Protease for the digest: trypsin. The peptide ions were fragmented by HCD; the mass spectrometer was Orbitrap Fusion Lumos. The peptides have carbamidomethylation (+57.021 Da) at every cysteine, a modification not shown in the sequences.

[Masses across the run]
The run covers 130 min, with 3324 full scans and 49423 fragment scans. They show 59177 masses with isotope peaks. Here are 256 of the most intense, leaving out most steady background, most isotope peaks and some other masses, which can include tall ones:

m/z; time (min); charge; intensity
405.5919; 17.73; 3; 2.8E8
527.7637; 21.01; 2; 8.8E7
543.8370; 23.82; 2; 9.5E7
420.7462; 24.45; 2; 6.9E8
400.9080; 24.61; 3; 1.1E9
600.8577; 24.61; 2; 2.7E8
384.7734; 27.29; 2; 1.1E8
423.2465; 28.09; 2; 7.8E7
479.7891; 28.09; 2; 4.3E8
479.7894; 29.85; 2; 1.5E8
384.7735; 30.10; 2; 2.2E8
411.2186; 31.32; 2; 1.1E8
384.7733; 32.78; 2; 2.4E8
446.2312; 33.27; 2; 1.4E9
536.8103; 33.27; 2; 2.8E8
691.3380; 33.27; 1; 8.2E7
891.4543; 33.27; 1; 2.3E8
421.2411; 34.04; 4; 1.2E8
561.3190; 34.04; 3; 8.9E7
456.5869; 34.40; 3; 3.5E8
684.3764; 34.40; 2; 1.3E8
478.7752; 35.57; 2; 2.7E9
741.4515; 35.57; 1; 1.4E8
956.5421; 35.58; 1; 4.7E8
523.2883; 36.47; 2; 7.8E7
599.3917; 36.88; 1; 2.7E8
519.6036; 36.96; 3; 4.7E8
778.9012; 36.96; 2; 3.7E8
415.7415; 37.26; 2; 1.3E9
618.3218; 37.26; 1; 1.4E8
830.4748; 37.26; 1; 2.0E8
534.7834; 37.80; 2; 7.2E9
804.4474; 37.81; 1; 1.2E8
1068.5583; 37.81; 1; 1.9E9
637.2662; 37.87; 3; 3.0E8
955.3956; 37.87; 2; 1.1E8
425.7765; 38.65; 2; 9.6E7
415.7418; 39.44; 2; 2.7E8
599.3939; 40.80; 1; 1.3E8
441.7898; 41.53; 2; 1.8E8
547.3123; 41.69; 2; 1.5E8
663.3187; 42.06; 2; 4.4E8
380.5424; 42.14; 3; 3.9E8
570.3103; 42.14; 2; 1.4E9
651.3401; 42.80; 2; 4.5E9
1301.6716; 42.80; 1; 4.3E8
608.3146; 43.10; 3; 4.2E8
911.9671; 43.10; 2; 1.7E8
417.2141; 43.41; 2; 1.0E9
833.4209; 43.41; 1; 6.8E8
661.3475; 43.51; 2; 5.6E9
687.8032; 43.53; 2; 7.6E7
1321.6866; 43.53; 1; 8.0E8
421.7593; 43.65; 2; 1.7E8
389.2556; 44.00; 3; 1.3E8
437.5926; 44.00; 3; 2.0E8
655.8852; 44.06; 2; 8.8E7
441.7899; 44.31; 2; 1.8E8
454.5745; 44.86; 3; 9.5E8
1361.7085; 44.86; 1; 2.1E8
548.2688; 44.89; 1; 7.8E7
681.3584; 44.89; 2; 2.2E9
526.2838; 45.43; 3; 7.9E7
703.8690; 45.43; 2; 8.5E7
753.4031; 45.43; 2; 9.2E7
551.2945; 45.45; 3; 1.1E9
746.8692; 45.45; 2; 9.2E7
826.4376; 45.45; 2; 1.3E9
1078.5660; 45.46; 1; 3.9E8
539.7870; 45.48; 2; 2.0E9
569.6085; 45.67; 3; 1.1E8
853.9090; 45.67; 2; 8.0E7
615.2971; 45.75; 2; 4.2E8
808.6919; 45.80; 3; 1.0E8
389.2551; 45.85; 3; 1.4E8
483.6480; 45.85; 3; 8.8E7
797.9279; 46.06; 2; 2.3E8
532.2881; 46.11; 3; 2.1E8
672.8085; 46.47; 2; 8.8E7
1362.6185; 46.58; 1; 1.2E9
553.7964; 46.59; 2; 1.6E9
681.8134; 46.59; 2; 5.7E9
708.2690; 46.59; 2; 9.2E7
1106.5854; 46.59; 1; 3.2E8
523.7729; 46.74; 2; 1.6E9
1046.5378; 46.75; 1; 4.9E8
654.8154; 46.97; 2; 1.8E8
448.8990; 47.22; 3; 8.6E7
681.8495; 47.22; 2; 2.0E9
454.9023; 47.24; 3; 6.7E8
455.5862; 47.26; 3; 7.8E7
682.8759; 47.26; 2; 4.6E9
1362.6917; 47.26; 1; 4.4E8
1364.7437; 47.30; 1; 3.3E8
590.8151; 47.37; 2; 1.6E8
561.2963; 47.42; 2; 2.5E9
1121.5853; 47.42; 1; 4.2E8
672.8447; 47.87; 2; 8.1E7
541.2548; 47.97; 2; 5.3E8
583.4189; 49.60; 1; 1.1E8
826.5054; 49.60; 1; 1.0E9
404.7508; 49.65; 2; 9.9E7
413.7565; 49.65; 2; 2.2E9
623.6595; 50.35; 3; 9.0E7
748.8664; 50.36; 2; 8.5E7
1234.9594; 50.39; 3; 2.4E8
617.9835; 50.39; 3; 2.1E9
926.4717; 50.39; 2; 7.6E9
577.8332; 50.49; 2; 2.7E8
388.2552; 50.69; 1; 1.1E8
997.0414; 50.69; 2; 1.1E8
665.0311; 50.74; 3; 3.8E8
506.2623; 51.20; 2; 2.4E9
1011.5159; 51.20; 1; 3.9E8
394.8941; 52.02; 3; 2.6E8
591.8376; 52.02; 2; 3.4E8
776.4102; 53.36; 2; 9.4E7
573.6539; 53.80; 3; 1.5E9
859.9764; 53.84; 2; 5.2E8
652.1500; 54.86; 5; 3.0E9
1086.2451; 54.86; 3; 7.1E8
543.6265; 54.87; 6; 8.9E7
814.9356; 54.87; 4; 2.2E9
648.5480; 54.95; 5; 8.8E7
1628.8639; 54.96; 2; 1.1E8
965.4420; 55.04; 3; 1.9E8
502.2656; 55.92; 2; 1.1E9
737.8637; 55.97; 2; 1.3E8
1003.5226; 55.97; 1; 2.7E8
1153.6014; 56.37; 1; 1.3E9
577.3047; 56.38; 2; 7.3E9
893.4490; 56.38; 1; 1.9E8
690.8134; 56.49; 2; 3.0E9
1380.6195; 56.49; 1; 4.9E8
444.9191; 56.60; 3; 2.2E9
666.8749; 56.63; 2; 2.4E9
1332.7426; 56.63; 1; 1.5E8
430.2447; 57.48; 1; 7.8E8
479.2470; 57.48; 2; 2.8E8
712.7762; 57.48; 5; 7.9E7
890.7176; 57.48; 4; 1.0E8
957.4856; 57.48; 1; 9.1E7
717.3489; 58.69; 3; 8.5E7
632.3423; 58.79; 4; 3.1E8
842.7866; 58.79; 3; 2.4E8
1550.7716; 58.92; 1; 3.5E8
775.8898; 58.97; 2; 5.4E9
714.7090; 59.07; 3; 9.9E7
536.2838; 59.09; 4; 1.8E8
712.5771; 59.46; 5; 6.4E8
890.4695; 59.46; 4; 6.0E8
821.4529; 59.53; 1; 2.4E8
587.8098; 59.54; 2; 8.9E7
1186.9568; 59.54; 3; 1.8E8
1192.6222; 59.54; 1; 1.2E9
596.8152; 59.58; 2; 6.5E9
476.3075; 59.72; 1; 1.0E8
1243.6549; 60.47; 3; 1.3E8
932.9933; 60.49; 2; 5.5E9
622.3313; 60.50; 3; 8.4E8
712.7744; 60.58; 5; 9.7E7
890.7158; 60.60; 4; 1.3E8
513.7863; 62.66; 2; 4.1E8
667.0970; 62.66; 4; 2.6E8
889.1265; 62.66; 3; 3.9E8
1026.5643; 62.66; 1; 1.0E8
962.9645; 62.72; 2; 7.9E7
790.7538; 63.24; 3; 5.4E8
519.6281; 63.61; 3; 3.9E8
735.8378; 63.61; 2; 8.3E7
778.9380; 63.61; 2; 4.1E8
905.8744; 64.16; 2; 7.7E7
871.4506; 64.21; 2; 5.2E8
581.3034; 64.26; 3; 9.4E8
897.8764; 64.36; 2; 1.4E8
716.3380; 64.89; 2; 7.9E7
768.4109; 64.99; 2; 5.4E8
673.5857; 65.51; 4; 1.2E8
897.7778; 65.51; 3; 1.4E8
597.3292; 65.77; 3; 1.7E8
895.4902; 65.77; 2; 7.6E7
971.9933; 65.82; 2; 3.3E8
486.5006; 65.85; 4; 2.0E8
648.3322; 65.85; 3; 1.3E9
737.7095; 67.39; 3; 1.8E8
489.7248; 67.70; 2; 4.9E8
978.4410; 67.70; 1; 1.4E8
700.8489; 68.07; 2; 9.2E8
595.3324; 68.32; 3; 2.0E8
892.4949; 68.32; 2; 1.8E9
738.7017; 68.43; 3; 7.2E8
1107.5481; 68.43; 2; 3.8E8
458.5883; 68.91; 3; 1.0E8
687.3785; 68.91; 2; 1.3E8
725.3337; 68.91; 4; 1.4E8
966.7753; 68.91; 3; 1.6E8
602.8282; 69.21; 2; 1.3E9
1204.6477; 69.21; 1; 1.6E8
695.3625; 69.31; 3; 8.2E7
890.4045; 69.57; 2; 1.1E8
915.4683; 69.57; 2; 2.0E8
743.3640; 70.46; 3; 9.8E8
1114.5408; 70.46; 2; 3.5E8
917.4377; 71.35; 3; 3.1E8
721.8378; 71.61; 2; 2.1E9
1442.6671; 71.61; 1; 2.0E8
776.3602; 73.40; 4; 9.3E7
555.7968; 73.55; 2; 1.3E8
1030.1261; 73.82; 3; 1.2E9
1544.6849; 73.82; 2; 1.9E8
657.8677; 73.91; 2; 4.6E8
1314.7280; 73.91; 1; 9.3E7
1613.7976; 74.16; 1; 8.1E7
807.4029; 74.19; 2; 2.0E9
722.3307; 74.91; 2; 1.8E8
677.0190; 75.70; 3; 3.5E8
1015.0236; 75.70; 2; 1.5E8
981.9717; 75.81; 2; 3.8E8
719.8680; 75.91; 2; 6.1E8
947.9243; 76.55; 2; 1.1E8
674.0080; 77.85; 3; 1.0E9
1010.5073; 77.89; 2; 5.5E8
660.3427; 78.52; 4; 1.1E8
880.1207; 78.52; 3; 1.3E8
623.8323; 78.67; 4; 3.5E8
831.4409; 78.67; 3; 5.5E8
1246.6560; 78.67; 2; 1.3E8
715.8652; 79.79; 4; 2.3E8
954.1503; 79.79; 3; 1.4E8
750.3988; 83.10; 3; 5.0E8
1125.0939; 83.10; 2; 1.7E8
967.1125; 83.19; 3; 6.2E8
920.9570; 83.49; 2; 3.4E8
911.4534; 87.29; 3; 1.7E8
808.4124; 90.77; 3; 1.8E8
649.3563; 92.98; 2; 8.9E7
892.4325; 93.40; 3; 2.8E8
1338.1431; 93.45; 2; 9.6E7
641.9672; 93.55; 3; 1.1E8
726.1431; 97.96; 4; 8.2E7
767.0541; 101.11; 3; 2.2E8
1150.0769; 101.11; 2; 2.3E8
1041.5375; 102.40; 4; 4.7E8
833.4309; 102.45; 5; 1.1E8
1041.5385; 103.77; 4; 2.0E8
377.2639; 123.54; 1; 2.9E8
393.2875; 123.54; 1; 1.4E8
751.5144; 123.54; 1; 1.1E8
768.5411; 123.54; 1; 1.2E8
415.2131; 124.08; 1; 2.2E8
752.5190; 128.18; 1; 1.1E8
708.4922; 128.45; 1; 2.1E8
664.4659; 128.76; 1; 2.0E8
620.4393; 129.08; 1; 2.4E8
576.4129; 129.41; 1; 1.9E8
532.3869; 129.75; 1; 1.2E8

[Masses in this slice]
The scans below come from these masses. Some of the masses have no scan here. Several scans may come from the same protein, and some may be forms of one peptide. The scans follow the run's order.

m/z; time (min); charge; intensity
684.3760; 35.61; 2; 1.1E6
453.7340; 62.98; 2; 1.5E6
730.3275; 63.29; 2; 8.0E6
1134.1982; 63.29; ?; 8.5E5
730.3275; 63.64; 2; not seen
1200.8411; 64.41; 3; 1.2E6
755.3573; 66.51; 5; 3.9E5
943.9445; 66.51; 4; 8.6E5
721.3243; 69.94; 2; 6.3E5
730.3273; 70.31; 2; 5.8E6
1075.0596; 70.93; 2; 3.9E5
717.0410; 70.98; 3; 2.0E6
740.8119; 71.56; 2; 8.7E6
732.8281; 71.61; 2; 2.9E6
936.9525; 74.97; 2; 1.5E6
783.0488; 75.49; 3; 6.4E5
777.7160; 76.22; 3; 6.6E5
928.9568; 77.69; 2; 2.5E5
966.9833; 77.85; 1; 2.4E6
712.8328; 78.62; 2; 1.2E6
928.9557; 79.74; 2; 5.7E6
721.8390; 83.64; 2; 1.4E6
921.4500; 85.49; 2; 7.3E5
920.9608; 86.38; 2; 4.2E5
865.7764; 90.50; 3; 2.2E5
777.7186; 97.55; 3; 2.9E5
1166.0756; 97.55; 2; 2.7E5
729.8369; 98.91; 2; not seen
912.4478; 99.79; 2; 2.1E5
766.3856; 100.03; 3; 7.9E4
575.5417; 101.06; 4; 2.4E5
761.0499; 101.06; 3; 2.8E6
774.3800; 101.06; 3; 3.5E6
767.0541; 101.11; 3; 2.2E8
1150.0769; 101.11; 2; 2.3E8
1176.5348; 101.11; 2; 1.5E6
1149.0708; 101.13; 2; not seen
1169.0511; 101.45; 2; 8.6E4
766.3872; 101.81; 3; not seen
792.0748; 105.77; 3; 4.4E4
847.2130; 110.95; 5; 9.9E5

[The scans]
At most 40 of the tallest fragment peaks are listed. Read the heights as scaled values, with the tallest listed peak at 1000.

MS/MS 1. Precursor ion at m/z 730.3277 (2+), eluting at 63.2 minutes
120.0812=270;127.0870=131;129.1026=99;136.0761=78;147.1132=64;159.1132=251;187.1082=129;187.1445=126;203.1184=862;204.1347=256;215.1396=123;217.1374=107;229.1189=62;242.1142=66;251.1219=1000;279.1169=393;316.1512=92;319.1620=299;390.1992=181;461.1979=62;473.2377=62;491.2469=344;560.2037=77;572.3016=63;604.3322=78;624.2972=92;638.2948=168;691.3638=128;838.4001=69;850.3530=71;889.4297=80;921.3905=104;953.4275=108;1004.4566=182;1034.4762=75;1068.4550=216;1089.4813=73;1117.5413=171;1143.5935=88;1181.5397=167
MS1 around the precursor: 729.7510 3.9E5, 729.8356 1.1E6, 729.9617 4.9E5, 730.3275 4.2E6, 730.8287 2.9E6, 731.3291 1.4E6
Explained peaks: 147.1132: y1, 204.1347: y2, 319.1620: y3, 390.1992: y4, 491.2469: y5, 604.3322: y6, 691.3638: y7, 838.4001: y8, 953.4275: y9, 1068.4550: y10, 1181.5397: y11, 279.1169: b2, 129.1026: y1-H2O, 187.1082: y2-NH3, 473.2377: y5-H2O, 889.4297: y9-CH4SO, 1004.4566: y10-CH4SO, 1117.5413: y11-CH4SO, 251.1219: a2, 187.1445: IT-CO internal, 215.1396: IT internal, 229.1189: LD internal, 120.0812: Imm-F
Likeliest peptide: FMLDDM(ox)SITAN(deam)GK
P(correct): 0.99
Next best: nothing close

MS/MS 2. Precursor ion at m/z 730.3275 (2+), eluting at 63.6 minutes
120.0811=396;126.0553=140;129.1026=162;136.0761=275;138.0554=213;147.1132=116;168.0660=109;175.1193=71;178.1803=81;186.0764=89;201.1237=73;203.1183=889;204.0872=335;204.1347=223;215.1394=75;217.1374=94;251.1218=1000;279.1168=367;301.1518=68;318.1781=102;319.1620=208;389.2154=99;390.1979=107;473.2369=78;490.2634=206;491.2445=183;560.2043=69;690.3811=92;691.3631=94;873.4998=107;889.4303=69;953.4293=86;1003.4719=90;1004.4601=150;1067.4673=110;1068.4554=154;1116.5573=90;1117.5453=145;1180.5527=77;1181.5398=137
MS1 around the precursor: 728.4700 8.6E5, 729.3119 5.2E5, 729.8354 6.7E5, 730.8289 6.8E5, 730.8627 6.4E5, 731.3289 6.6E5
Same precursor as scan 1 and at about the same time. Recurring here: scan 1's y2, y3, y4, y5, y7, y9, y10 and y11.
Explained peaks: 147.1132: y1, 204.1347: y2, 319.1620: y3, 390.1979: y4, 491.2445: y5, 691.3631: y7, 953.4293: y9, 1068.4554: y10, 1181.5398: y11, 279.1168: b2, 129.1026: y1-H2O, 301.1518: y3-H2O, 473.2369: y5-H2O, 889.4303: y9-CH4SO, 1004.4601: y10-CH4SO, 1117.5453: y11-CH4SO, 251.1218: a2, 201.1237: SI internal, 215.1394: IT internal, 120.0811: Imm-F
Likeliest peptide: FMLDDM(ox)SITAN(deam)GK
P(correct): 0.80
Next best: nothing close

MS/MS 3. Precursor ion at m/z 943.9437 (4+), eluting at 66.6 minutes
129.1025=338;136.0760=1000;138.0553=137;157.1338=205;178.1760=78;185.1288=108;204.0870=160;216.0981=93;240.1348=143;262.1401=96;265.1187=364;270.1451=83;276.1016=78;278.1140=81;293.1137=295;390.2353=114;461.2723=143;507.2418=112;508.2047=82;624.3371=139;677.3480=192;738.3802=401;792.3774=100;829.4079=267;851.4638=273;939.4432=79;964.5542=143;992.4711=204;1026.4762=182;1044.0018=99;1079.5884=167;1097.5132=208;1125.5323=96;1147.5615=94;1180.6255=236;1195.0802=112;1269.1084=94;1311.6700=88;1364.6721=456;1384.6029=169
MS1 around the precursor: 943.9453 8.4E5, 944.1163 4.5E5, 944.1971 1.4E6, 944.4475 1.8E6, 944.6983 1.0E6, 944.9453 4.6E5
Explained peaks: 262.1401: y2, 390.2353: y3, 461.2723: y4, 624.3371: y5, 738.3802: y6, 851.4638: y7, 964.5542: y8, 1180.6255: y10, 1311.6700: y11, 1195.0802: y21²⁺, 185.1288: b2, 829.4079: b8, 992.4711: b9, 1384.6029: b12, 129.1025: y1-H2O, 157.1338: a2, 939.4432: parent-H2O⁴⁺, 216.0981: TN internal, 278.1140: YN internal, 136.0760: Imm-Y
Likeliest peptide: AIEKGTNDYYNDPNGNHLTESQMTDLINYAKDK
P(correct): 0.90
Next best: nothing close

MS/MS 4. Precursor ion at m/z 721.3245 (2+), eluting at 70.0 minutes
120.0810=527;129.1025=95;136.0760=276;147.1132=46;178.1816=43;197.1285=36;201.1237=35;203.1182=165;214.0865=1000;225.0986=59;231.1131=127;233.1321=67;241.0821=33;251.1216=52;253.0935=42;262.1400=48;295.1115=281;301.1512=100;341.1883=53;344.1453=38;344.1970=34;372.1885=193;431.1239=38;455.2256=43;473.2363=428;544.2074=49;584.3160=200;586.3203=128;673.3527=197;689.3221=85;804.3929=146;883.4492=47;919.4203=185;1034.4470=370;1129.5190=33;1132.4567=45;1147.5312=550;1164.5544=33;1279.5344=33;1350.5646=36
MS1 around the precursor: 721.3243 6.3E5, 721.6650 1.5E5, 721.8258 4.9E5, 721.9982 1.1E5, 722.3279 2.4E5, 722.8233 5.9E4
Against scan 1, this peptide measures about 18.01 Da lighter. The peaks in common include scan 1's y1. Moved by the same mass: that scan's y3 to 301.1512, y4 to 372.1885, y5 to 473.2363, y6 to 586.3203, y7 to 673.3527.
Explained peaks: 147.1132: y1, 301.1512: y3, 372.1885: y4, 473.2363: y5, 586.3203: y6, 673.3527: y7, 804.3929: y8, 919.4203: y9, 1034.4470: y10, 1147.5312: y11, 295.1115: b2, 129.1025: y1-H2O, 455.2256: y5-H2O, 1129.5190: y11-H2O, 231.1131: b2-CH4SO, 344.1970: b3-CH4SO, 689.3221: parent-CH4SO²⁺, 201.1237: SI internal, 344.1453: LDD internal, 120.0810: Imm-F
Likeliest peptide: FM(ox)LDDMSITAN(-nh3)GK
P(correct): 0.75
Next best: nothing close

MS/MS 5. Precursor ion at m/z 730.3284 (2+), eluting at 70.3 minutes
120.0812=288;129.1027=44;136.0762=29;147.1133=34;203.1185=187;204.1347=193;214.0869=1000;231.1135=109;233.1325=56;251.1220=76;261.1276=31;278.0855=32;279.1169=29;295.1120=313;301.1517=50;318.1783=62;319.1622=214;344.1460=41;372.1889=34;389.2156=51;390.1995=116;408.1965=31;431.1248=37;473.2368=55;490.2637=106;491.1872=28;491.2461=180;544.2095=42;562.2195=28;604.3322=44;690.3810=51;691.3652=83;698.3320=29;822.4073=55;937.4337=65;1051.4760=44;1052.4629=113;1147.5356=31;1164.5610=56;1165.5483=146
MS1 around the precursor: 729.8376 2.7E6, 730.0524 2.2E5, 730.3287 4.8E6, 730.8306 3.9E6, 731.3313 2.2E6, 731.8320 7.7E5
Same precursor as scan 1, but 7 min later. A modification may sit on another residue here, which would move the fragments between the two sites. Shared peaks include scan 1's y1, y2, y3, y4, y5, y6 and y7.
Explained peaks: 147.1133: y1, 204.1347: y2, 319.1622: y3, 390.1995: y4, 491.2461: y5, 604.3322: y6, 691.3652: y7, 822.4073: y8, 937.4337: y9, 1052.4629: y10, 1165.5483: y11, 295.1120: b2, 408.1965: b3, 129.1027: y1-H2O, 301.1517: y3-H2O, 372.1889: y4-H2O, 473.2368: y5-H2O, 1147.5356: y11-H2O, 231.1135: b2-CH4SO, 698.3320: parent-CH4SO²⁺, 233.1325: M(ox)L-CO internal, 261.1276: M(ox)L internal, 344.1460: LDD internal, 120.0812: Imm-F
Likeliest peptide: FM(ox)LDDMSITAN(deam)GK
P(correct): 0.85
Next best: nothing close

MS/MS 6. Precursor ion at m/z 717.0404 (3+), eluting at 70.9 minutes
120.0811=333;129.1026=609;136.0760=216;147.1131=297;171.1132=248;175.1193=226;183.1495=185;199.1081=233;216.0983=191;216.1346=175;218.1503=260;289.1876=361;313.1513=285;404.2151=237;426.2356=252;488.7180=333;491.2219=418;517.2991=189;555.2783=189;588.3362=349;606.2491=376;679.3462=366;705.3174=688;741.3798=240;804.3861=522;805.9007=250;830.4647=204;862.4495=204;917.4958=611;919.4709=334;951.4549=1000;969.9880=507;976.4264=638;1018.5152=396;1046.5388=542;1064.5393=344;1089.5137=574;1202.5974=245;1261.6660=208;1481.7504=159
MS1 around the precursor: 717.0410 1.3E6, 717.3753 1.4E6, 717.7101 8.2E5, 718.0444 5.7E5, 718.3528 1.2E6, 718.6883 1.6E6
Explained peaks: 147.1131: y1, 218.1503: y2, 289.1876: y3, 404.2151: y4, 517.2991: y5, 588.3362: y6, 830.4647: y8, 917.4958: y9, 1046.5388: y10, 1261.6660: y12, 1481.7504: y14, 741.3798: y14²⁺, 805.9007: y15²⁺, 862.4495: y16²⁺, 919.4709: y17²⁺, 969.9880: y18²⁺, 1018.5152: y19²⁺, 679.3462: y19³⁺, 426.2356: b4, 129.1026: y1-H2O, 183.1495: a2, 171.1132: PT-CO internal, 199.1081: PT internal, 216.0983: TN internal, 216.1346: SK internal, 313.1513: PTN internal, 555.2783: PTNLE internal, 136.0760: Imm-Y
Likeliest peptide: IPTNLEGYSKESLEALDAAK
P(correct): 0.99
Next best: nothing close

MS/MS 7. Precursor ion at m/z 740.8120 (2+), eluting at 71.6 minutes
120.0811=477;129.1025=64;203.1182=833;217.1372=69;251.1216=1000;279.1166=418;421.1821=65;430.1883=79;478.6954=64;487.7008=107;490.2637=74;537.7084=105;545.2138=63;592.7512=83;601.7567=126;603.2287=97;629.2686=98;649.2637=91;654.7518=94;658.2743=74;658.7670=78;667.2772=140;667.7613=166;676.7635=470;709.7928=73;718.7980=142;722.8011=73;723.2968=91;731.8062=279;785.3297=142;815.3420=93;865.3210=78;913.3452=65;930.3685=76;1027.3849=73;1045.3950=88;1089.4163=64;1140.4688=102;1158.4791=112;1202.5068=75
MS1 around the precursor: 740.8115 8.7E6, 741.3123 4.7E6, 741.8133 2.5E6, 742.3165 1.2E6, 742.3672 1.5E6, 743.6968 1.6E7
Explained peaks: 490.2637: y5, 487.7008: y9²⁺, 1089.4163: y10, 545.2138: y10²⁺, 1202.5068: y11, 601.7567: y11²⁺, 667.2772: y12²⁺, 279.1166: b2, 129.1025: y1-H2O, 478.6954: y9-H2O²⁺, 592.7512: y11-H2O²⁺, 658.2743: y12-H2O²⁺, 658.7670: y12-NH3²⁺, 251.1216: a2, 731.8062: parent-H2O²⁺, 120.0811: Imm-F
Likeliest peptide: FMLDDMSITANGK + a calcium ion in place of two protons (+37.947 Da) (site open)
P(correct): 0.40
Next best: nothing close

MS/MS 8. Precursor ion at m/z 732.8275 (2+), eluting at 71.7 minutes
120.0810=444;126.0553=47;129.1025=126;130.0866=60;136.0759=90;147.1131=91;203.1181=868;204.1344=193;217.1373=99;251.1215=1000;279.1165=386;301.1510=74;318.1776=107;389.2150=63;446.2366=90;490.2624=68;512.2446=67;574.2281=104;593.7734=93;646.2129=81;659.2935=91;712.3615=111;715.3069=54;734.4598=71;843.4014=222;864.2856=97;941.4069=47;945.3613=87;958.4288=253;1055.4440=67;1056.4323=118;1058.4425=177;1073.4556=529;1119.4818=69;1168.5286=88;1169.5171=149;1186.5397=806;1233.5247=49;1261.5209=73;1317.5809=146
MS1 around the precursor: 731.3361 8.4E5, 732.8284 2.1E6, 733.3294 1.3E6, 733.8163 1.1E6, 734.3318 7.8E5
Explained peaks: none made
Likeliest peptide: unassigned

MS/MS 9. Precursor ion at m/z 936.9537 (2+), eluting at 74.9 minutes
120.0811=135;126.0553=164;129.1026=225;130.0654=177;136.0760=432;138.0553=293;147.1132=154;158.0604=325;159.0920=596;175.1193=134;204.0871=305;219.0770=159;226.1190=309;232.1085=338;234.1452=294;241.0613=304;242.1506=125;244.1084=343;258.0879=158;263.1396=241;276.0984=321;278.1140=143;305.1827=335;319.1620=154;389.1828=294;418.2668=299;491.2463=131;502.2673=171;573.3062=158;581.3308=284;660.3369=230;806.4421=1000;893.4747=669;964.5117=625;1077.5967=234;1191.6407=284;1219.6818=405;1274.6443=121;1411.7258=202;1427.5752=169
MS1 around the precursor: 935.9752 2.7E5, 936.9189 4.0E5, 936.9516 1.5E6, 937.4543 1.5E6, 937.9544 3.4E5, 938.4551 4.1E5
Explained peaks: 147.1132: y1, 234.1452: y2, 305.1827: y3, 418.2668: y4, 581.3308: y5, 806.4421: y7, 893.4747: y8, 964.5117: y9, 1077.5967: y10, 1191.6407: y11, 1411.7258: y13, 276.0984: b2, 129.1026: y1-H2O, 258.0879: b2-H2O, 226.1190: PQ internal, 244.1084: WG internal, 278.1140: YN internal, 389.1828: PQY internal, 502.2673: PQYL internal, 573.3062: PQYLA internal, 660.3369: PQYLAS internal, 136.0760: Imm-Y, 159.0920: Imm-W
Likeliest peptide: GW(diox)WGYNLASPQYLASK
P(correct): 0.50
Next best: GWW(diox)GYNLASPQYLASK (prob. 0.40)
Localization is not certain.

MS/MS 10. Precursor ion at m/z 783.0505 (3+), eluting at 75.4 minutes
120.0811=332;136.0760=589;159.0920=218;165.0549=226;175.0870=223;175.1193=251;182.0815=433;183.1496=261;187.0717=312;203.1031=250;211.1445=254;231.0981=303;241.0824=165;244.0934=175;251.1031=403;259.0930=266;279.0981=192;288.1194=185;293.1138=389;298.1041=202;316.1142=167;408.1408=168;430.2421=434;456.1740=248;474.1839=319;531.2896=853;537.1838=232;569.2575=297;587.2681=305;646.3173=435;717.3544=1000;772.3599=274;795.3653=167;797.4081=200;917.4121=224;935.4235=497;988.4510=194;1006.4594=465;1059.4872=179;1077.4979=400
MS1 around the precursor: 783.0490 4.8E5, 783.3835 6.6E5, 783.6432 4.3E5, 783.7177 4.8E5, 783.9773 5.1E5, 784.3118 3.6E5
Explained peaks: 175.1193: y1, 430.2421: y4, 531.2896: y5, 646.3173: y6, 717.3544: y7, 935.4235: y8, 1006.4594: y9, 1077.4979: y10, 231.0981: b2, 288.1194: b3, 474.1839: b5, 587.2681: b6, 797.4081: b8, 917.4121: y8-H2O, 988.4510: y9-H2O, 1059.4872: y10-H2O, 456.1740: b5-H2O, 569.2575: b6-H2O, 203.1031: a2, 183.1496: IP-CO internal, 187.0717: EG internal, 211.1445: IP internal, 244.0934: GAD internal, 159.0920: Imm-W
Likeliest peptide: TEGADIPIIGGM(ox)VAAW(diox)ADTPSAR
P(correct): 0.90
Next best: nothing close

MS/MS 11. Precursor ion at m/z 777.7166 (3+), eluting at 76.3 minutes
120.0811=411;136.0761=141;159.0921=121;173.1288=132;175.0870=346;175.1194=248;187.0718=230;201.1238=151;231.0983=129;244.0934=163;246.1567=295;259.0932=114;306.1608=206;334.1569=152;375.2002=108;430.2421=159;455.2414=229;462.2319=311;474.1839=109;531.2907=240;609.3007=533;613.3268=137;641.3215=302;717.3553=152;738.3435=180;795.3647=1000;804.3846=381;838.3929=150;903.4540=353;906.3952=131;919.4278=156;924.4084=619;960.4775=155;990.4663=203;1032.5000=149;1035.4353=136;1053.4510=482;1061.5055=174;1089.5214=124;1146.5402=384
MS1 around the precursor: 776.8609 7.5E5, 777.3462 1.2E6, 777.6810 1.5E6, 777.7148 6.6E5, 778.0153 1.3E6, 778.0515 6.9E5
Explained peaks: 175.1194: y1, 246.1567: y2, 430.2421: y4, 531.2907: y5, 717.3553: y7, 919.4278: y8, 990.4663: y9, 1061.5055: y10, 231.0983: b2, 474.1839: b5, 244.0934: GAD internal, 159.0921: Imm-W
Likeliest peptide: TEGADIPIIGGM(ox)VAAW(ox)ADTPSAR
P(correct): 0.40
Next best: nothing close

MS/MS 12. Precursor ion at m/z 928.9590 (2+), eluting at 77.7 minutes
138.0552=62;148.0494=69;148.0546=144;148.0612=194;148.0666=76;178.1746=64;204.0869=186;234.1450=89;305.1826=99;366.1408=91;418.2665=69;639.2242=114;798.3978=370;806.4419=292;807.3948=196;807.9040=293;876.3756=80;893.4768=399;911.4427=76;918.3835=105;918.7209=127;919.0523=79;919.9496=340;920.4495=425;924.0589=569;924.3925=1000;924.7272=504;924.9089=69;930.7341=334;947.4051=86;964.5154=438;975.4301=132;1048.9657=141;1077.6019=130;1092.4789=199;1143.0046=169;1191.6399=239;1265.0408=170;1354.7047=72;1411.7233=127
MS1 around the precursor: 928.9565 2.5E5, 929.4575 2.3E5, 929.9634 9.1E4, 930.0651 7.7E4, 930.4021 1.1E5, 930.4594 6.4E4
Explained peaks: 234.1450: y2, 305.1826: y3, 418.2665: y4, 806.4419: y7, 893.4768: y8, 964.5154: y9, 1077.6019: y10, 1191.6399: y11, 1354.7047: y12, 1411.7233: y13, 798.3978: y14-H2O²⁺, 876.3756: b7-NH3, 947.4051: b8-NH3, 919.9496: parent-H2O²⁺, 920.4495: parent-NH3²⁺
Likeliest peptide: GWW(ox)GYNLASPQYLASK
P(correct): 0.60
Next best: GW(ox)WGYNLASPQYLASK (prob. 0.15)
Localization is not certain.

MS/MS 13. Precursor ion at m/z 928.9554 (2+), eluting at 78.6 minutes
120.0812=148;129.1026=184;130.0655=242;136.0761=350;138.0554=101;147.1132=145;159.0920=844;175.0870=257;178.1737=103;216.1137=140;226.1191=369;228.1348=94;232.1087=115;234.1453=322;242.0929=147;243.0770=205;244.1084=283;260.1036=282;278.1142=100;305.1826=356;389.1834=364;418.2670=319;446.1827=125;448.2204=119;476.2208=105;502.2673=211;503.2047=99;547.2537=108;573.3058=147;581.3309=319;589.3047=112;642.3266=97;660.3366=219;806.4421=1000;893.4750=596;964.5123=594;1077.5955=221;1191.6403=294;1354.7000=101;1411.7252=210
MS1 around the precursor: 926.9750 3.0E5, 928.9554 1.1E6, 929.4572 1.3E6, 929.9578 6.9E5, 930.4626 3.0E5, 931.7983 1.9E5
Explained peaks: 147.1132: y1, 234.1453: y2, 305.1826: y3, 418.2670: y4, 581.3309: y5, 806.4421: y7, 893.4750: y8, 964.5123: y9, 1077.5955: y10, 1191.6403: y11, 1354.7000: y12, 1411.7252: y13, 260.1036: b2, 446.1827: b3, 503.2047: b4, 129.1026: y1-H2O, 242.0929: b2-H2O, 232.1087: a2, 216.1137: WG-CO internal, 226.1191: PQ internal, 228.1348: NL internal, 244.1084: WG internal, 278.1142: YN internal, 389.1834: PQY internal, 448.2204: GYNL internal, 502.2673: PQYL internal, 573.3058: PQYLA internal, 660.3366: PQYLAS internal, 136.0761: Imm-Y, 159.0920: Imm-W
Likeliest peptide: GW(ox)WGYNLASPQYLASK
P(correct): 0.45
Next best: GWW(ox)GYNLASPQYLASK (prob. 0.25)
Localization is not certain.

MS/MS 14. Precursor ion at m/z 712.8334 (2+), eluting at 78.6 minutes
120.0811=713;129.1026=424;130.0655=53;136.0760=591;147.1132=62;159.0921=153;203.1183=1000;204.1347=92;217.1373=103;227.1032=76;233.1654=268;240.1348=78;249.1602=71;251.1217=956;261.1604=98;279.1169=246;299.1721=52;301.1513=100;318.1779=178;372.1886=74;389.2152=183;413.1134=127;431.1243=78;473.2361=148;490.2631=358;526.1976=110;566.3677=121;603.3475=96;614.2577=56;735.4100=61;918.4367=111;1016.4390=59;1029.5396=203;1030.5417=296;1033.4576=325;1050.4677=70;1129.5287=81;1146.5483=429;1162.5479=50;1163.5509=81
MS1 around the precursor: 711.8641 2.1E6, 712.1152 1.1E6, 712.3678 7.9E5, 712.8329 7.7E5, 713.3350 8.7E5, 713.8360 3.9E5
Compared with scan 1, the neutral mass is about 34.99 Da lighter. The peaks in common include that scan's b2, y1 and y2. Moved by the same mass: that scan's y9 to 918.4367, y10 to 1033.4576, y11 to 1146.5483.
Explained peaks: 147.1132: y1, 204.1347: y2, 318.1779: y3, 389.2152: y4, 490.2631: y5, 603.3475: y6, 918.4367: y9, 1033.4576: y10, 1146.5483: y11, 279.1169: b2, 129.1026: y1-H2O, 301.1513: y3-NH3, 372.1886: y4-NH3, 473.2361: y5-NH3, 1016.4390: y10-NH3, 1129.5287: y11-NH3, 251.1217: a2, 431.1243: DD(-h2o)MS internal, 120.0811: Imm-F
Likeliest peptide: FMLDD(-h2o)MSITANGK
P(correct): 0.65
Next best: FMLDDMS(-h2o)ITANGK (prob. 0.20); FMLD(-h2o)DMSITANGK (prob. 0.05)
Localization is not certain.

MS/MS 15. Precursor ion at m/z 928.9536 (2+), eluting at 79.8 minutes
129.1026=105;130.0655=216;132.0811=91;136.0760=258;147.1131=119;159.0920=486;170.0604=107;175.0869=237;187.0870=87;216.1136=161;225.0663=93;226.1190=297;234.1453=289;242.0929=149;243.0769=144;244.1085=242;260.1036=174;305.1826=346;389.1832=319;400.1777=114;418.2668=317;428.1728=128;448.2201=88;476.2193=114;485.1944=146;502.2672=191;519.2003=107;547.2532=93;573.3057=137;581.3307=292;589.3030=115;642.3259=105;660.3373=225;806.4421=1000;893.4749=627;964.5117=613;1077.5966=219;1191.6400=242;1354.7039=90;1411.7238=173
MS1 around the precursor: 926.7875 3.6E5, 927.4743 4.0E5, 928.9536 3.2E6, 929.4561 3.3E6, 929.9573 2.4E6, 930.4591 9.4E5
Explained peaks: 147.1131: y1, 234.1453: y2, 305.1826: y3, 418.2668: y4, 581.3307: y5, 806.4421: y7, 893.4749: y8, 964.5117: y9, 1077.5966: y10, 1191.6400: y11, 1354.7039: y12, 1411.7238: y13, 260.1036: b2, 129.1026: y1-H2O, 242.0929: b2-H2O, 428.1728: b3-H2O, 485.1944: b4-H2O, 216.1136: WG-CO internal, 226.1190: PQ internal, 244.1085: WG internal, 389.1832: PQY internal, 448.2201: GYNL internal, 502.2672: PQYL internal, 573.3057: PQYLA internal, 660.3373: PQYLAS internal, 136.0760: Imm-Y, 159.0920: Imm-W
Likeliest peptide: GW(ox)WGYNLASPQYLASK
P(correct): 0.45
Next best: GWW(ox)GYNLASPQYLASK (prob. 0.30)
Localization is not certain.

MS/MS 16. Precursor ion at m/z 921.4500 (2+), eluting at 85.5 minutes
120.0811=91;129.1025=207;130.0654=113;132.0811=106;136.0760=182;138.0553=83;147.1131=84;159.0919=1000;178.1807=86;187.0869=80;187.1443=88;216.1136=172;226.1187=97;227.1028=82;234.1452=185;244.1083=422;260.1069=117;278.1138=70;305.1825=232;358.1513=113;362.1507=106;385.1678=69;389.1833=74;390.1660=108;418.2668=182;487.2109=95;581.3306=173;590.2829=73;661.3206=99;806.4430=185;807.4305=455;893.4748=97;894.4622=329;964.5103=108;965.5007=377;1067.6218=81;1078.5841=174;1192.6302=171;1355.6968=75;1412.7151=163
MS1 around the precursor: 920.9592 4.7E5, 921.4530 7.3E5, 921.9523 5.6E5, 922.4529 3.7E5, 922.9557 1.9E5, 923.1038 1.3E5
Explained peaks: 147.1131: y1, 234.1452: y2, 305.1825: y3, 418.2668: y4, 581.3306: y5, 807.4305: y7, 894.4622: y8, 965.5007: y9, 1078.5841: y10, 1192.6302: y11, 1355.6968: y12, 1412.7151: y13, 244.1083: b2, 487.2109: b4, 129.1025: y1-H2O, 216.1136: a2, 227.1028: PQ(deam) internal, 278.1138: YN internal, 390.1660: PQ(deam)Y internal, 661.3206: PQ(deam)YLAS internal, 136.0760: Imm-Y, 159.0919: Imm-W
Likeliest peptide: GWWGYNLASPQ(deam)YLASK
P(correct): 0.95
Next best: nothing close

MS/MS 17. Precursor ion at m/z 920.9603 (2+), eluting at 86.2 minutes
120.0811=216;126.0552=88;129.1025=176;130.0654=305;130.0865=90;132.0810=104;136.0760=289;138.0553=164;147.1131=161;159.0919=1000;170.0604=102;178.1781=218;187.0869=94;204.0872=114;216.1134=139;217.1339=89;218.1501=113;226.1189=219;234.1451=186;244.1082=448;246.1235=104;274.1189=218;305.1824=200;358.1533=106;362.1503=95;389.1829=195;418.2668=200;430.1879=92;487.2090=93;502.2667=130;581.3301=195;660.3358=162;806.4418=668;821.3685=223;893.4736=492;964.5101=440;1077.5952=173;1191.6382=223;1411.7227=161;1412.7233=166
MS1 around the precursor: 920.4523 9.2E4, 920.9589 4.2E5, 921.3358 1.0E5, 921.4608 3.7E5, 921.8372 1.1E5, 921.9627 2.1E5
Compared with scan 16, the neutral mass is about 0.98 Da lighter. Shared peaks include scan 16's b2, b4, y1, y2, y3, y4 and y5. Shifted by that mass: that scan's y7 to 806.4418, y8 to 893.4736, y9 to 964.5101, y10 to 1077.5952, y11 to 1191.6382.
Explained peaks: 147.1131: y1, 234.1451: y2, 305.1824: y3, 418.2668: y4, 581.3301: y5, 806.4418: y7, 893.4736: y8, 964.5101: y9, 1077.5952: y10, 1191.6382: y11, 1411.7227: y13, 244.1082: b2, 430.1879: b3, 487.2090: b4, 129.1025: y1-H2O, 130.0865: y1-NH3, 216.1134: a2, 226.1189: PQ internal, 389.1829: PQY internal, 502.2667: PQYL internal, 660.3358: PQYLAS internal, 136.0760: Imm-Y, 159.0919: Imm-W, 1412.7233: y13 13C
Likeliest peptide: GWWGYNLASPQYLASK
P(correct): 0.99
Next best: nothing close

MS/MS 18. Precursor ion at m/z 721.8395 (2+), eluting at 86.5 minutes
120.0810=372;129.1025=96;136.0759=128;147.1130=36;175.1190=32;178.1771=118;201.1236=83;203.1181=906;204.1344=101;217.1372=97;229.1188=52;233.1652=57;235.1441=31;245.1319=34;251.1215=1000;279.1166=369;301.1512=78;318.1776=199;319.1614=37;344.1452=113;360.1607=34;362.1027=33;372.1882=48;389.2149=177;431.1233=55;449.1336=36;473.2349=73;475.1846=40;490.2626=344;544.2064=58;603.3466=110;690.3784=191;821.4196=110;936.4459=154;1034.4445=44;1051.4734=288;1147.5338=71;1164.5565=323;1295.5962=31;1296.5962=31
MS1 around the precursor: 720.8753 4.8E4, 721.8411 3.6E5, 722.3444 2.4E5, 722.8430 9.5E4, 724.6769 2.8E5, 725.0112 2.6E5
Compared with scan 1, the neutral mass is about 16.98 Da lighter. Shared peaks include that scan's b2, y1 and y2. Shifted by that mass: that scan's y8 to 821.4196, y9 to 936.4459, y10 to 1051.4734, y11 to 1164.5565.
Explained peaks: 147.1130: y1, 204.1344: y2, 318.1776: y3, 389.2149: y4, 490.2626: y5, 603.3466: y6, 690.3784: y7, 821.4196: y8, 936.4459: y9, 1051.4734: y10, 1164.5565: y11, 1295.5962: y12, 279.1166: b2, 129.1025: y1-H2O, 301.1512: y3-NH3, 372.1882: y4-NH3, 473.2349: y5-NH3, 1034.4445: y10-NH3, 1147.5338: y11-NH3, 251.1215: a2, 201.1236: SI internal, 217.1372: ML-CO internal, 229.1188: LD internal, 245.1319: ML internal, 344.1452: LDD internal, 360.1607: MLD internal, 362.1027: DDM internal, 449.1336: DDMS internal, 475.1846: MLDD internal, 120.0810: Imm-F, 1296.5962: y12 13C
Likeliest peptide: FMLDDMSITANGK
P(correct): 0.99
Next best: nothing close

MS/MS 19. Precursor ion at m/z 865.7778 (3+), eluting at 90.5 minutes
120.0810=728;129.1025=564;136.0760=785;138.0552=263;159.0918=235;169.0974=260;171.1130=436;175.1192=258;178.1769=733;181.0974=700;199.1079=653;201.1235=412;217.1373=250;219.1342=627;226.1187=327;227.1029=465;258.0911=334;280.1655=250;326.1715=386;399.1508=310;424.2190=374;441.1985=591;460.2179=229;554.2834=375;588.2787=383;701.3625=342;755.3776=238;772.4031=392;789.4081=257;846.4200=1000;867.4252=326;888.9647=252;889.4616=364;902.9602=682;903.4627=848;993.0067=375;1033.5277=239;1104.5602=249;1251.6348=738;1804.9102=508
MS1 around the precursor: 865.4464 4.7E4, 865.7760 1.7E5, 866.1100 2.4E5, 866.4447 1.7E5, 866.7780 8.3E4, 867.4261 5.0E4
Explained peaks: 219.1342: y2, 199.1079: b2, 460.2179: b4, 588.2787: b5, 701.3625: b6, 772.4031: b7, 1251.6348: b11, 846.4200: b15²⁺, 1804.9102: b16, 902.9602: b16²⁺, 201.1235: y2-H2O, 903.4627: y17-H2O²⁺, 181.0974: b2-H2O, 755.3776: b7-NH3, 993.0067: b18-H2O²⁺, 171.1130: a2, 227.1029: PE internal, 326.1715: PEV internal, 441.1985: PEVD internal, 554.2834: PEVDL internal, 120.0810: Imm-F, 136.0760: Imm-Y
Likeliest peptide: TPFNQLASTKYPEVDLPTVGSMLS
P(correct): 0.90
Next best: nothing close

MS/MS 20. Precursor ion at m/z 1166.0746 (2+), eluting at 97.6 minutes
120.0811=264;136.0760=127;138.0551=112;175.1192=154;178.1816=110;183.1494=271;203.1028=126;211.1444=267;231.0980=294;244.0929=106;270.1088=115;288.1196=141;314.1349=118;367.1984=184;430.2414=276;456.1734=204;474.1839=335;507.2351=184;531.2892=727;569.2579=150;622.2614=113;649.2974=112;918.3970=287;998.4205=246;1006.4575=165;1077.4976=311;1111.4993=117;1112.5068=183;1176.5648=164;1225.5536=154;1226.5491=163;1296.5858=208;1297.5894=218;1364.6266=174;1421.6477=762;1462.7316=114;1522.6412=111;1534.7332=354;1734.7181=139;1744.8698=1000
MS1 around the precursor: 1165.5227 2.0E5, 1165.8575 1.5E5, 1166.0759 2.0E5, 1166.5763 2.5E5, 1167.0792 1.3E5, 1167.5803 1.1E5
Compared with scan 10, the neutral mass is about 16.00 Da lighter. The peaks in common include scan 10's b2, b3, b5, y1, y4, y5, y9 and y10.
Explained peaks: 175.1192: y1, 430.2414: y4, 531.2892: y5, 1006.4575: y9, 1077.4976: y10, 1176.5648: y11, 1364.6266: y13, 1421.6477: y14, 1534.7332: y15, 1744.8698: y17, 231.0980: b2, 288.1196: b3, 474.1839: b5, 918.3970: y8-NH3, 270.1088: b3-H2O, 456.1734: b5-H2O, 569.2579: b6-H2O, 203.1028: a2, 183.1494: IP-CO internal, 211.1444: IP internal, 244.0929: GAD internal, 314.1349: DTP internal
Likeliest peptide: TEGADIPIIGGMVAAW(diox)ADTPSAR
P(correct): 0.85
Next best: nothing close

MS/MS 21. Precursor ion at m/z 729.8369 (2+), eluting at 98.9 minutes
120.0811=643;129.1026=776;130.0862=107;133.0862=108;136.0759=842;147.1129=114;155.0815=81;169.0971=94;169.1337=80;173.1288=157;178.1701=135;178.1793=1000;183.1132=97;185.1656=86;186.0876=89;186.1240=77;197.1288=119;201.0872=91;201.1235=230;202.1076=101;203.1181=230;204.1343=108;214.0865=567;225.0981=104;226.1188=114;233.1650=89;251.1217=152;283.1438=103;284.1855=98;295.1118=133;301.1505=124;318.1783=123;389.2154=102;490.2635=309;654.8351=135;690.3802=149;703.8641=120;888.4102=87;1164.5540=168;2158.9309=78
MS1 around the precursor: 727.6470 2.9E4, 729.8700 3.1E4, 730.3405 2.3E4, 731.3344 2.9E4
Against scan 1, this peptide measures about 0.98 Da lighter. Shared peaks include that scan's y1 and y2. Shifted by that mass: scan 1's y3 to 318.1783, y4 to 389.2154, y5 to 490.2635, y7 to 690.3802.
Explained peaks: 147.1129: y1, 204.1343: y2, 318.1783: y3, 389.2154: y4, 490.2635: y5, 690.3802: y7, 1164.5540: y11, 295.1118: b2, 129.1026: y1-H2O, 130.0862: y1-NH3, 186.1240: y2-H2O, 301.1505: y3-NH3, 120.0811: Imm-F
Likeliest peptide: FM(ox)LDDMSITANGK
P(correct): 0.99
Next best: nothing close

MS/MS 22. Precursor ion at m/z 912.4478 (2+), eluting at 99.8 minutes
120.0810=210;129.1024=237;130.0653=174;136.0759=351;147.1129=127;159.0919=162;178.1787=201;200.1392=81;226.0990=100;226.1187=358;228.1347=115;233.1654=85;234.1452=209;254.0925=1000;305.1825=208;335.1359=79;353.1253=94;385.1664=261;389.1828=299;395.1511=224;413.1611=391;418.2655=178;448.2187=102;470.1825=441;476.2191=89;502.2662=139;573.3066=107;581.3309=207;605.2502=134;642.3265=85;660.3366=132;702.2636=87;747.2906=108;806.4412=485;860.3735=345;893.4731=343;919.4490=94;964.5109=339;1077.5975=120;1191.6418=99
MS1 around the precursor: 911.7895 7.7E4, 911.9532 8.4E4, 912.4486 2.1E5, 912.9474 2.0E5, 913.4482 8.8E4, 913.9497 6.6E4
Explained peaks: none made
Likeliest peptide: no reliable match

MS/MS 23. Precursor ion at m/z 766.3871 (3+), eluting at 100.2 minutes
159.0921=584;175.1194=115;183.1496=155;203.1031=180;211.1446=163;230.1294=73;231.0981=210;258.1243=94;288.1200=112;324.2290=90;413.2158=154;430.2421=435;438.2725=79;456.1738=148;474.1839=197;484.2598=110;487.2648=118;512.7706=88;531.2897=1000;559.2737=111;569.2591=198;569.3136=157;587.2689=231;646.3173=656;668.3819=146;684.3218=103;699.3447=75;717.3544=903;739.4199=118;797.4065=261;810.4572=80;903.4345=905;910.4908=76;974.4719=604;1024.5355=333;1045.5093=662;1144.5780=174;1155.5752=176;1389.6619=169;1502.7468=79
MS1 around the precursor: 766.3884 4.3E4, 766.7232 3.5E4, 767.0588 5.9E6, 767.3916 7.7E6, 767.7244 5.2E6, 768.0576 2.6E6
Explained peaks: none made
Likeliest peptide: no confident match

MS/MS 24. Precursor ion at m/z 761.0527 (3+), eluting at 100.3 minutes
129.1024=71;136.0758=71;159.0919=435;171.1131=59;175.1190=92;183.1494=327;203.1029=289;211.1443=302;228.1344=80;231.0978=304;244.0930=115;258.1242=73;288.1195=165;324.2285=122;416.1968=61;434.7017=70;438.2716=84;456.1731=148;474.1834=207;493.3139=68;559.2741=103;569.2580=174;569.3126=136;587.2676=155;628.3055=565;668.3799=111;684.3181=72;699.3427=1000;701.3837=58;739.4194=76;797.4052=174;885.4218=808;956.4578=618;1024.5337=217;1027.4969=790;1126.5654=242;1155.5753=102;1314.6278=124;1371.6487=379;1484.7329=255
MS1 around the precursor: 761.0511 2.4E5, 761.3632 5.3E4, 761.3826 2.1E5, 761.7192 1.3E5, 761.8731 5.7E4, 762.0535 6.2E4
Against scan 20, this peptide measures about 50.00 Da lighter. Shared peaks include that scan's b2, b3, b5 and y1. Shifted by that mass: scan 20's y9 to 956.4578, y10 to 1027.4969, y11 to 1126.5654, y13 to 1314.6278, y14 to 1371.6487.
Explained peaks: 175.1190: y1, 628.3055: y6, 699.3427: y7, 885.4218: y8, 956.4578: y9, 1027.4969: y10, 1126.5654: y11, 1314.6278: y13, 1371.6487: y14, 1484.7329: y15, 231.0978: b2, 288.1195: b3, 474.1834: b5, 587.2676: b6, 684.3181: b7, 797.4052: b8, 1024.5337: b11, 1155.5753: b12, 434.7017: y8-NH3²⁺, 456.1731: b5-H2O, 569.2580: b6-H2O, 203.1029: a2, 559.2741: a6, 171.1131: IG internal, 183.1494: IP-CO internal, 211.1443: IP internal, 228.1344: IGG internal, 244.0930: GAD internal, 258.1242: AW internal, 324.2285: IPI internal, 438.2716: PIIGG internal, 569.3126: PIIGGM internal, 159.0919: Imm-W
Likeliest peptide: TEGADIPIIGGMVAAWAD(-h2o)TPSAR
P(correct): 0.55
Next best: TEGADIPIIGGMVAAWADT(-h2o)PSAR (prob. 0.20); TEGADIPIIGGMVAAWADTPS(-h2o)AR (prob. 0.15)
Localization is not certain.

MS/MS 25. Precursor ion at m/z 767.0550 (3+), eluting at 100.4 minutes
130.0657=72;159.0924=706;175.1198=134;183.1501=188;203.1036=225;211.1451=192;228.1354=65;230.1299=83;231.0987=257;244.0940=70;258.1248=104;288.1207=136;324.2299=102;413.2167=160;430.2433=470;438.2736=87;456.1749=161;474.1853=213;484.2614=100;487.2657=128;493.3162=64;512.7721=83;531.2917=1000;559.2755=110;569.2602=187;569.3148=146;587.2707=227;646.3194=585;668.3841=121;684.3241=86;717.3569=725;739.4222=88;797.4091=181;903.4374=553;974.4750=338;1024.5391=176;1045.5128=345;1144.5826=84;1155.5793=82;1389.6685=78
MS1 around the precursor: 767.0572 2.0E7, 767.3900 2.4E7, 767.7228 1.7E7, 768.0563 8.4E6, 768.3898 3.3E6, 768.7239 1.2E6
Against scan 20, the neutral mass is about 31.99 Da lighter. Shared peaks include that scan's b2, b3, b5, y1, y4 and y5. Shifted by that mass: that scan's y9 to 974.4750, y10 to 1045.5128, y11 to 1144.5826, y14 to 1389.6685.
Explained peaks: 175.1198: y1, 430.2433: y4, 531.2917: y5, 646.3194: y6, 717.3569: y7, 903.4374: y8, 974.4750: y9, 1045.5128: y10, 1144.5826: y11, 1389.6685: y14, 231.0987: b2, 288.1207: b3, 474.1853: b5, 587.2707: b6, 684.3241: b7, 797.4091: b8, 1024.5391: b11, 1155.5793: b12, 413.2167: y4-NH3, 456.1749: b5-H2O, 569.2602: b6-H2O, 203.1036: a2, 559.2755: a6, 183.1501: IP-CO internal, 211.1451: IP internal, 228.1354: IGG internal, 230.1299: AW-CO internal, 244.0940: GAD internal, 258.1248: AW internal, 324.2299: IPI internal, 438.2736: PIIGG internal, 569.3148: PIIGGM internal, 159.0924: Imm-W
Likeliest peptide: TEGADIPIIGGMVAAWADTPSAR
P(correct): 0.99
Next best: nothing close

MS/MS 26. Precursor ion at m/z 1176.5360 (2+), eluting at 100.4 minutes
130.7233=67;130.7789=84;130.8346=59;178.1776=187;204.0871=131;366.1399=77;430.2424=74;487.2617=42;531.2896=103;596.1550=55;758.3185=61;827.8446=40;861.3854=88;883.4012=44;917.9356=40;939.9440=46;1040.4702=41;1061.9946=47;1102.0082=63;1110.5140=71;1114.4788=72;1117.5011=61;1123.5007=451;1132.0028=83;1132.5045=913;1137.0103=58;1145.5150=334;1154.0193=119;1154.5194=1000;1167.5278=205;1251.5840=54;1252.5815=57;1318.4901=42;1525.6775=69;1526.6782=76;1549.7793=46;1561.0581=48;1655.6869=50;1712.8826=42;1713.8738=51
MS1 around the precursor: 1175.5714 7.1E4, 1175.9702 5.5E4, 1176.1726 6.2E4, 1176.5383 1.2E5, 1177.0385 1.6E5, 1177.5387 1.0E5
Explained peaks: 430.2424: y4, 531.2896: y5, 1712.8826: y17, 1117.5011: y22-NH3²⁺, 1167.5278: parent-H2O²⁺, 1713.8738: y17 13C
Likeliest peptide: TEGADIPIIGGMVAAWADTPSAR with an iron(III) ion in place of three protons (+52.911 Da) (unlocalised)
P(correct): 0.40
Next best: nothing close

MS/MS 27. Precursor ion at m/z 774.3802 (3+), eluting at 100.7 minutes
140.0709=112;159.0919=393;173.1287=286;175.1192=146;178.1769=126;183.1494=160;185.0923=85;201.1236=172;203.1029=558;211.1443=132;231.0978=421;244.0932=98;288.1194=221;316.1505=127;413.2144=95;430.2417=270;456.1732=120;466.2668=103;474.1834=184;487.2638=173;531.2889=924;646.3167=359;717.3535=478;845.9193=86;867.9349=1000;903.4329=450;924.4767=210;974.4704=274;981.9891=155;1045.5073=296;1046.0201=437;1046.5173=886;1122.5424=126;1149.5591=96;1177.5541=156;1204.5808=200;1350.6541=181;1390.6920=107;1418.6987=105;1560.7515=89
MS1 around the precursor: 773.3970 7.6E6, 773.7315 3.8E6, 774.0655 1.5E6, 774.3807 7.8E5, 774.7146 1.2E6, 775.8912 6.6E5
Explained peaks: none made
Likeliest peptide: not identified

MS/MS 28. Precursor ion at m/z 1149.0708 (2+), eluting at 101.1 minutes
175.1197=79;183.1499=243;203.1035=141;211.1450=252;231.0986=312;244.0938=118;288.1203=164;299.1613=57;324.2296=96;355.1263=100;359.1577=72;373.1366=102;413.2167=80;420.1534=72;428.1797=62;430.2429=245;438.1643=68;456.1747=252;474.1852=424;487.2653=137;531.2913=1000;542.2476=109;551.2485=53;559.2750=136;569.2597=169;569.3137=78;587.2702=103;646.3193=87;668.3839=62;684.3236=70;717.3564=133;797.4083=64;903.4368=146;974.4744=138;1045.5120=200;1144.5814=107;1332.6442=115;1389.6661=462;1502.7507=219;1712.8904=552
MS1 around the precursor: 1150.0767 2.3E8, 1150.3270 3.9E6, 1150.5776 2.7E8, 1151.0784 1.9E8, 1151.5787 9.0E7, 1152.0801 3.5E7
Explained peaks: none made
Likeliest peptide: unknown

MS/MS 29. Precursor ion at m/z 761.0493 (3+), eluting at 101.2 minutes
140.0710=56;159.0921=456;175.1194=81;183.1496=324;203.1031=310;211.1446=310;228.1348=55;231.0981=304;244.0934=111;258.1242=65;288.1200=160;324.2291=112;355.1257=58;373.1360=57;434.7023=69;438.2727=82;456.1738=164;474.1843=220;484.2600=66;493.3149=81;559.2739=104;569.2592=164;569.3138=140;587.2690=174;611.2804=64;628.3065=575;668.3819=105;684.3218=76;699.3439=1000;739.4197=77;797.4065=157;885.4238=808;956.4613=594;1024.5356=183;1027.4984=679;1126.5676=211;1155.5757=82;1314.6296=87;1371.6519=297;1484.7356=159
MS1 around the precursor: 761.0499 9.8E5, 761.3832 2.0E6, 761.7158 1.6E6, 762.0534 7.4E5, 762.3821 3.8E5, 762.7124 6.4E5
Compared with scan 25, this peptide measures about 18.02 Da lighter. Shared peaks include scan 25's b3, b5, b6, b7, b8, b11, b12 and y1. Moved by the same mass: scan 25's y6 to 628.3065, y7 to 699.3439, y8 to 885.4238, y9 to 956.4613, y10 to 1027.4984.
Explained peaks: 175.1194: y1, 628.3065: y6, 699.3439: y7, 885.4238: y8, 956.4613: y9, 1027.4984: y10, 1126.5676: y11, 1314.6296: y13, 1371.6519: y14, 1484.7356: y15, 231.0981: b2, 288.1200: b3, 474.1843: b5, 587.2690: b6, 684.3218: b7, 797.4065: b8, 1024.5356: b11, 1155.5757: b12, 611.2804: y6-NH3, 434.7023: y8-NH3²⁺, 456.1738: b5-H2O, 569.2592: b6-H2O, 203.1031: a2, 559.2739: a6, 183.1496: IP-CO internal, 211.1446: IP internal, 228.1348: IGG internal, 244.0934: GAD internal, 258.1242: AW internal, 324.2291: IPI internal, 373.1360: EGAD internal, 438.2727: PIIGG internal, 569.3138: PIIGGM internal, 159.0921: Imm-W
Likeliest peptide: TEGADIPIIGGMVAAWAD(-h2o)TPSAR
P(correct): 0.55
Next best: TEGADIPIIGGMVAAWADT(-h2o)PSAR (prob. 0.20); TEGADIPIIGGMVAAWADTPS(-h2o)AR (prob. 0.15)
Localization is not certain.

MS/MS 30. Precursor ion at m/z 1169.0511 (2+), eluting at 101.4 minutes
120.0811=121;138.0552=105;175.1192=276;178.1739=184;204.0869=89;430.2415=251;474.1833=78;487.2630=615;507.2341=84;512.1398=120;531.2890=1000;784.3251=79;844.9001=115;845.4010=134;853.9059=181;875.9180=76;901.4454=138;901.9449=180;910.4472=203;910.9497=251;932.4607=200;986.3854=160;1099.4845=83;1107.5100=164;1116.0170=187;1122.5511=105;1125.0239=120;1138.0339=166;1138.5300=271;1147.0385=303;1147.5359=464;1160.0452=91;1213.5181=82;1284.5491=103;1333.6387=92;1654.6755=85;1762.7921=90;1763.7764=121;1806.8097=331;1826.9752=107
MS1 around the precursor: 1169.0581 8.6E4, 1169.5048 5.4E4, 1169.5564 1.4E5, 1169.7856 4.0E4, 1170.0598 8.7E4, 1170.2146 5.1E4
Explained peaks: none made
Likeliest peptide: no reliable match

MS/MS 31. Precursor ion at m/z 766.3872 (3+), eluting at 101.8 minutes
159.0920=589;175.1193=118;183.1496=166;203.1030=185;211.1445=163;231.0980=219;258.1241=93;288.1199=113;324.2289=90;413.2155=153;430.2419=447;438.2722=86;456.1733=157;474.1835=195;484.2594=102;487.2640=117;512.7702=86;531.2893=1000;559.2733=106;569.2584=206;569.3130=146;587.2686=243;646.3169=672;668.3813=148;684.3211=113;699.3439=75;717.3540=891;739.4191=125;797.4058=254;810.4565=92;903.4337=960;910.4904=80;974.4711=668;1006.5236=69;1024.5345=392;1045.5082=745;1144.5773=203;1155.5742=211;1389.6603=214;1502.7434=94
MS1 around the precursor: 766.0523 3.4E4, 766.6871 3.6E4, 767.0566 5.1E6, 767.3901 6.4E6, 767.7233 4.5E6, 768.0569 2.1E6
Explained peaks: none made
Likeliest peptide: no confident match

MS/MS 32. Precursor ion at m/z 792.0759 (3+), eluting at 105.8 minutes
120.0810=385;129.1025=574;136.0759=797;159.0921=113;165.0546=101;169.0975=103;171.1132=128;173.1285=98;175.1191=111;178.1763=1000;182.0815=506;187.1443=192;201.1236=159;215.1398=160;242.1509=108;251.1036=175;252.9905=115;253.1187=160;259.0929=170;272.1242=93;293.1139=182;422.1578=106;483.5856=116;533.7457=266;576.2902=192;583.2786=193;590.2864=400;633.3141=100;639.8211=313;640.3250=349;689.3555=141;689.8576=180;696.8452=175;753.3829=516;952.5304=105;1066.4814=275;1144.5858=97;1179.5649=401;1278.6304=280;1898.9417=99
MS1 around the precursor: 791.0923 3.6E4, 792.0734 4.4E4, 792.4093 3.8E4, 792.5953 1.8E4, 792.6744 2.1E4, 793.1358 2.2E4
Explained peaks: 182.0815: y1, 253.1187: y2, 1066.4814: b11, 533.7457: b11²⁺, 1179.5649: b12, 590.2864: b12²⁺, 1278.6304: b13, 639.8211: b13²⁺, 689.3555: b14²⁺, 753.3829: b16²⁺, 171.1132: GL internal, 187.1443: TL-CO internal, 215.1398: TL internal, 242.1509: AGL internal, 136.0759: Imm-Y, 640.3250: b13²⁺ 13C, 689.8576: b14²⁺ 13C
Likeliest peptide: LPETGTHDSAGLVVAGLMSTLAAY
P(correct): 0.90
Next best: nothing close

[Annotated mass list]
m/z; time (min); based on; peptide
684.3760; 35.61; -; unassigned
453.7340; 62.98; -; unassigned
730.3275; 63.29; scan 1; FMLDDM(ox)SITAN(deam)GK
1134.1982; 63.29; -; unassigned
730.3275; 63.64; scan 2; FMLDDM(ox)SITAN(deam)GK (uncertain)
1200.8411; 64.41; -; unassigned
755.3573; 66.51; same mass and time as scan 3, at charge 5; AIEKGTNDYYNDPNGNHLTESQMTDLINYAKDK
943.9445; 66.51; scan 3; AIEKGTNDYYNDPNGNHLTESQMTDLINYAKDK
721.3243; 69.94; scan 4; FM(ox)LDDMSITAN(-nh3)GK (uncertain)
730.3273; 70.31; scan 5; FM(ox)LDDMSITAN(deam)GK
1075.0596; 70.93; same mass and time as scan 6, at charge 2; IPTNLEGYSKESLEALDAAK
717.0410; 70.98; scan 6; IPTNLEGYSKESLEALDAAK
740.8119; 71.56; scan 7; FMLDDMSITANGK plus a calcium ion in place of two protons (+37.947 Da), site not determined (only a guess)
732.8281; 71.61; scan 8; unassigned
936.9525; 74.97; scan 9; GW(diox)WGYNLASPQYLASK (site uncertain)
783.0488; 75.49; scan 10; TEGADIPIIGGM(ox)VAAW(diox)ADTPSAR
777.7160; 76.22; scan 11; TEGADIPIIGGM(ox)VAAW(ox)ADTPSAR (only a guess)
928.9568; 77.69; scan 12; GWW(ox)GYNLASPQYLASK (uncertain)
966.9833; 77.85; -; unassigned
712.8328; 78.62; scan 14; FMLDD(-h2o)MSITANGK (site uncertain)
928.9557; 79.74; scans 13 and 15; GW(ox)WGYNLASPQYLASK (only a guess)
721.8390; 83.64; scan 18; FMLDDMSITANGK
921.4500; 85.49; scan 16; GWWGYNLASPQ(deam)YLASK
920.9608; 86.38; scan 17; GWWGYNLASPQYLASK
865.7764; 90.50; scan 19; TPFNQLASTKYPEVDLPTVGSMLS
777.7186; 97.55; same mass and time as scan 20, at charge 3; TEGADIPIIGGMVAAW(diox)ADTPSAR
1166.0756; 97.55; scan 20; TEGADIPIIGGMVAAW(diox)ADTPSAR
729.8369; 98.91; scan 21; FM(ox)LDDMSITANGK
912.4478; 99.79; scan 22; unassigned
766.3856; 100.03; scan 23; unassigned
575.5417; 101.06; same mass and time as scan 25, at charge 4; TEGADIPIIGGMVAAWADTPSAR
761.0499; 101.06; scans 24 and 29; TEGADIPIIGGMVAAWAD(-h2o)TPSAR (site uncertain)
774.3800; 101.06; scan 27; unassigned
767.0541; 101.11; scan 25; TEGADIPIIGGMVAAWADTPSAR
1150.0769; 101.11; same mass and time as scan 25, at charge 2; TEGADIPIIGGMVAAWADTPSAR
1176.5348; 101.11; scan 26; TEGADIPIIGGMVAAWADTPSAR + an iron(III) ion in place of three protons (+52.911 Da) (site open) (only a guess)
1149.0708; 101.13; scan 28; unassigned
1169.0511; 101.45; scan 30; unassigned
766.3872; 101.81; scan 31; unassigned
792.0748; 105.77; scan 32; LPETGTHDSAGLVVAGLMSTLAAY
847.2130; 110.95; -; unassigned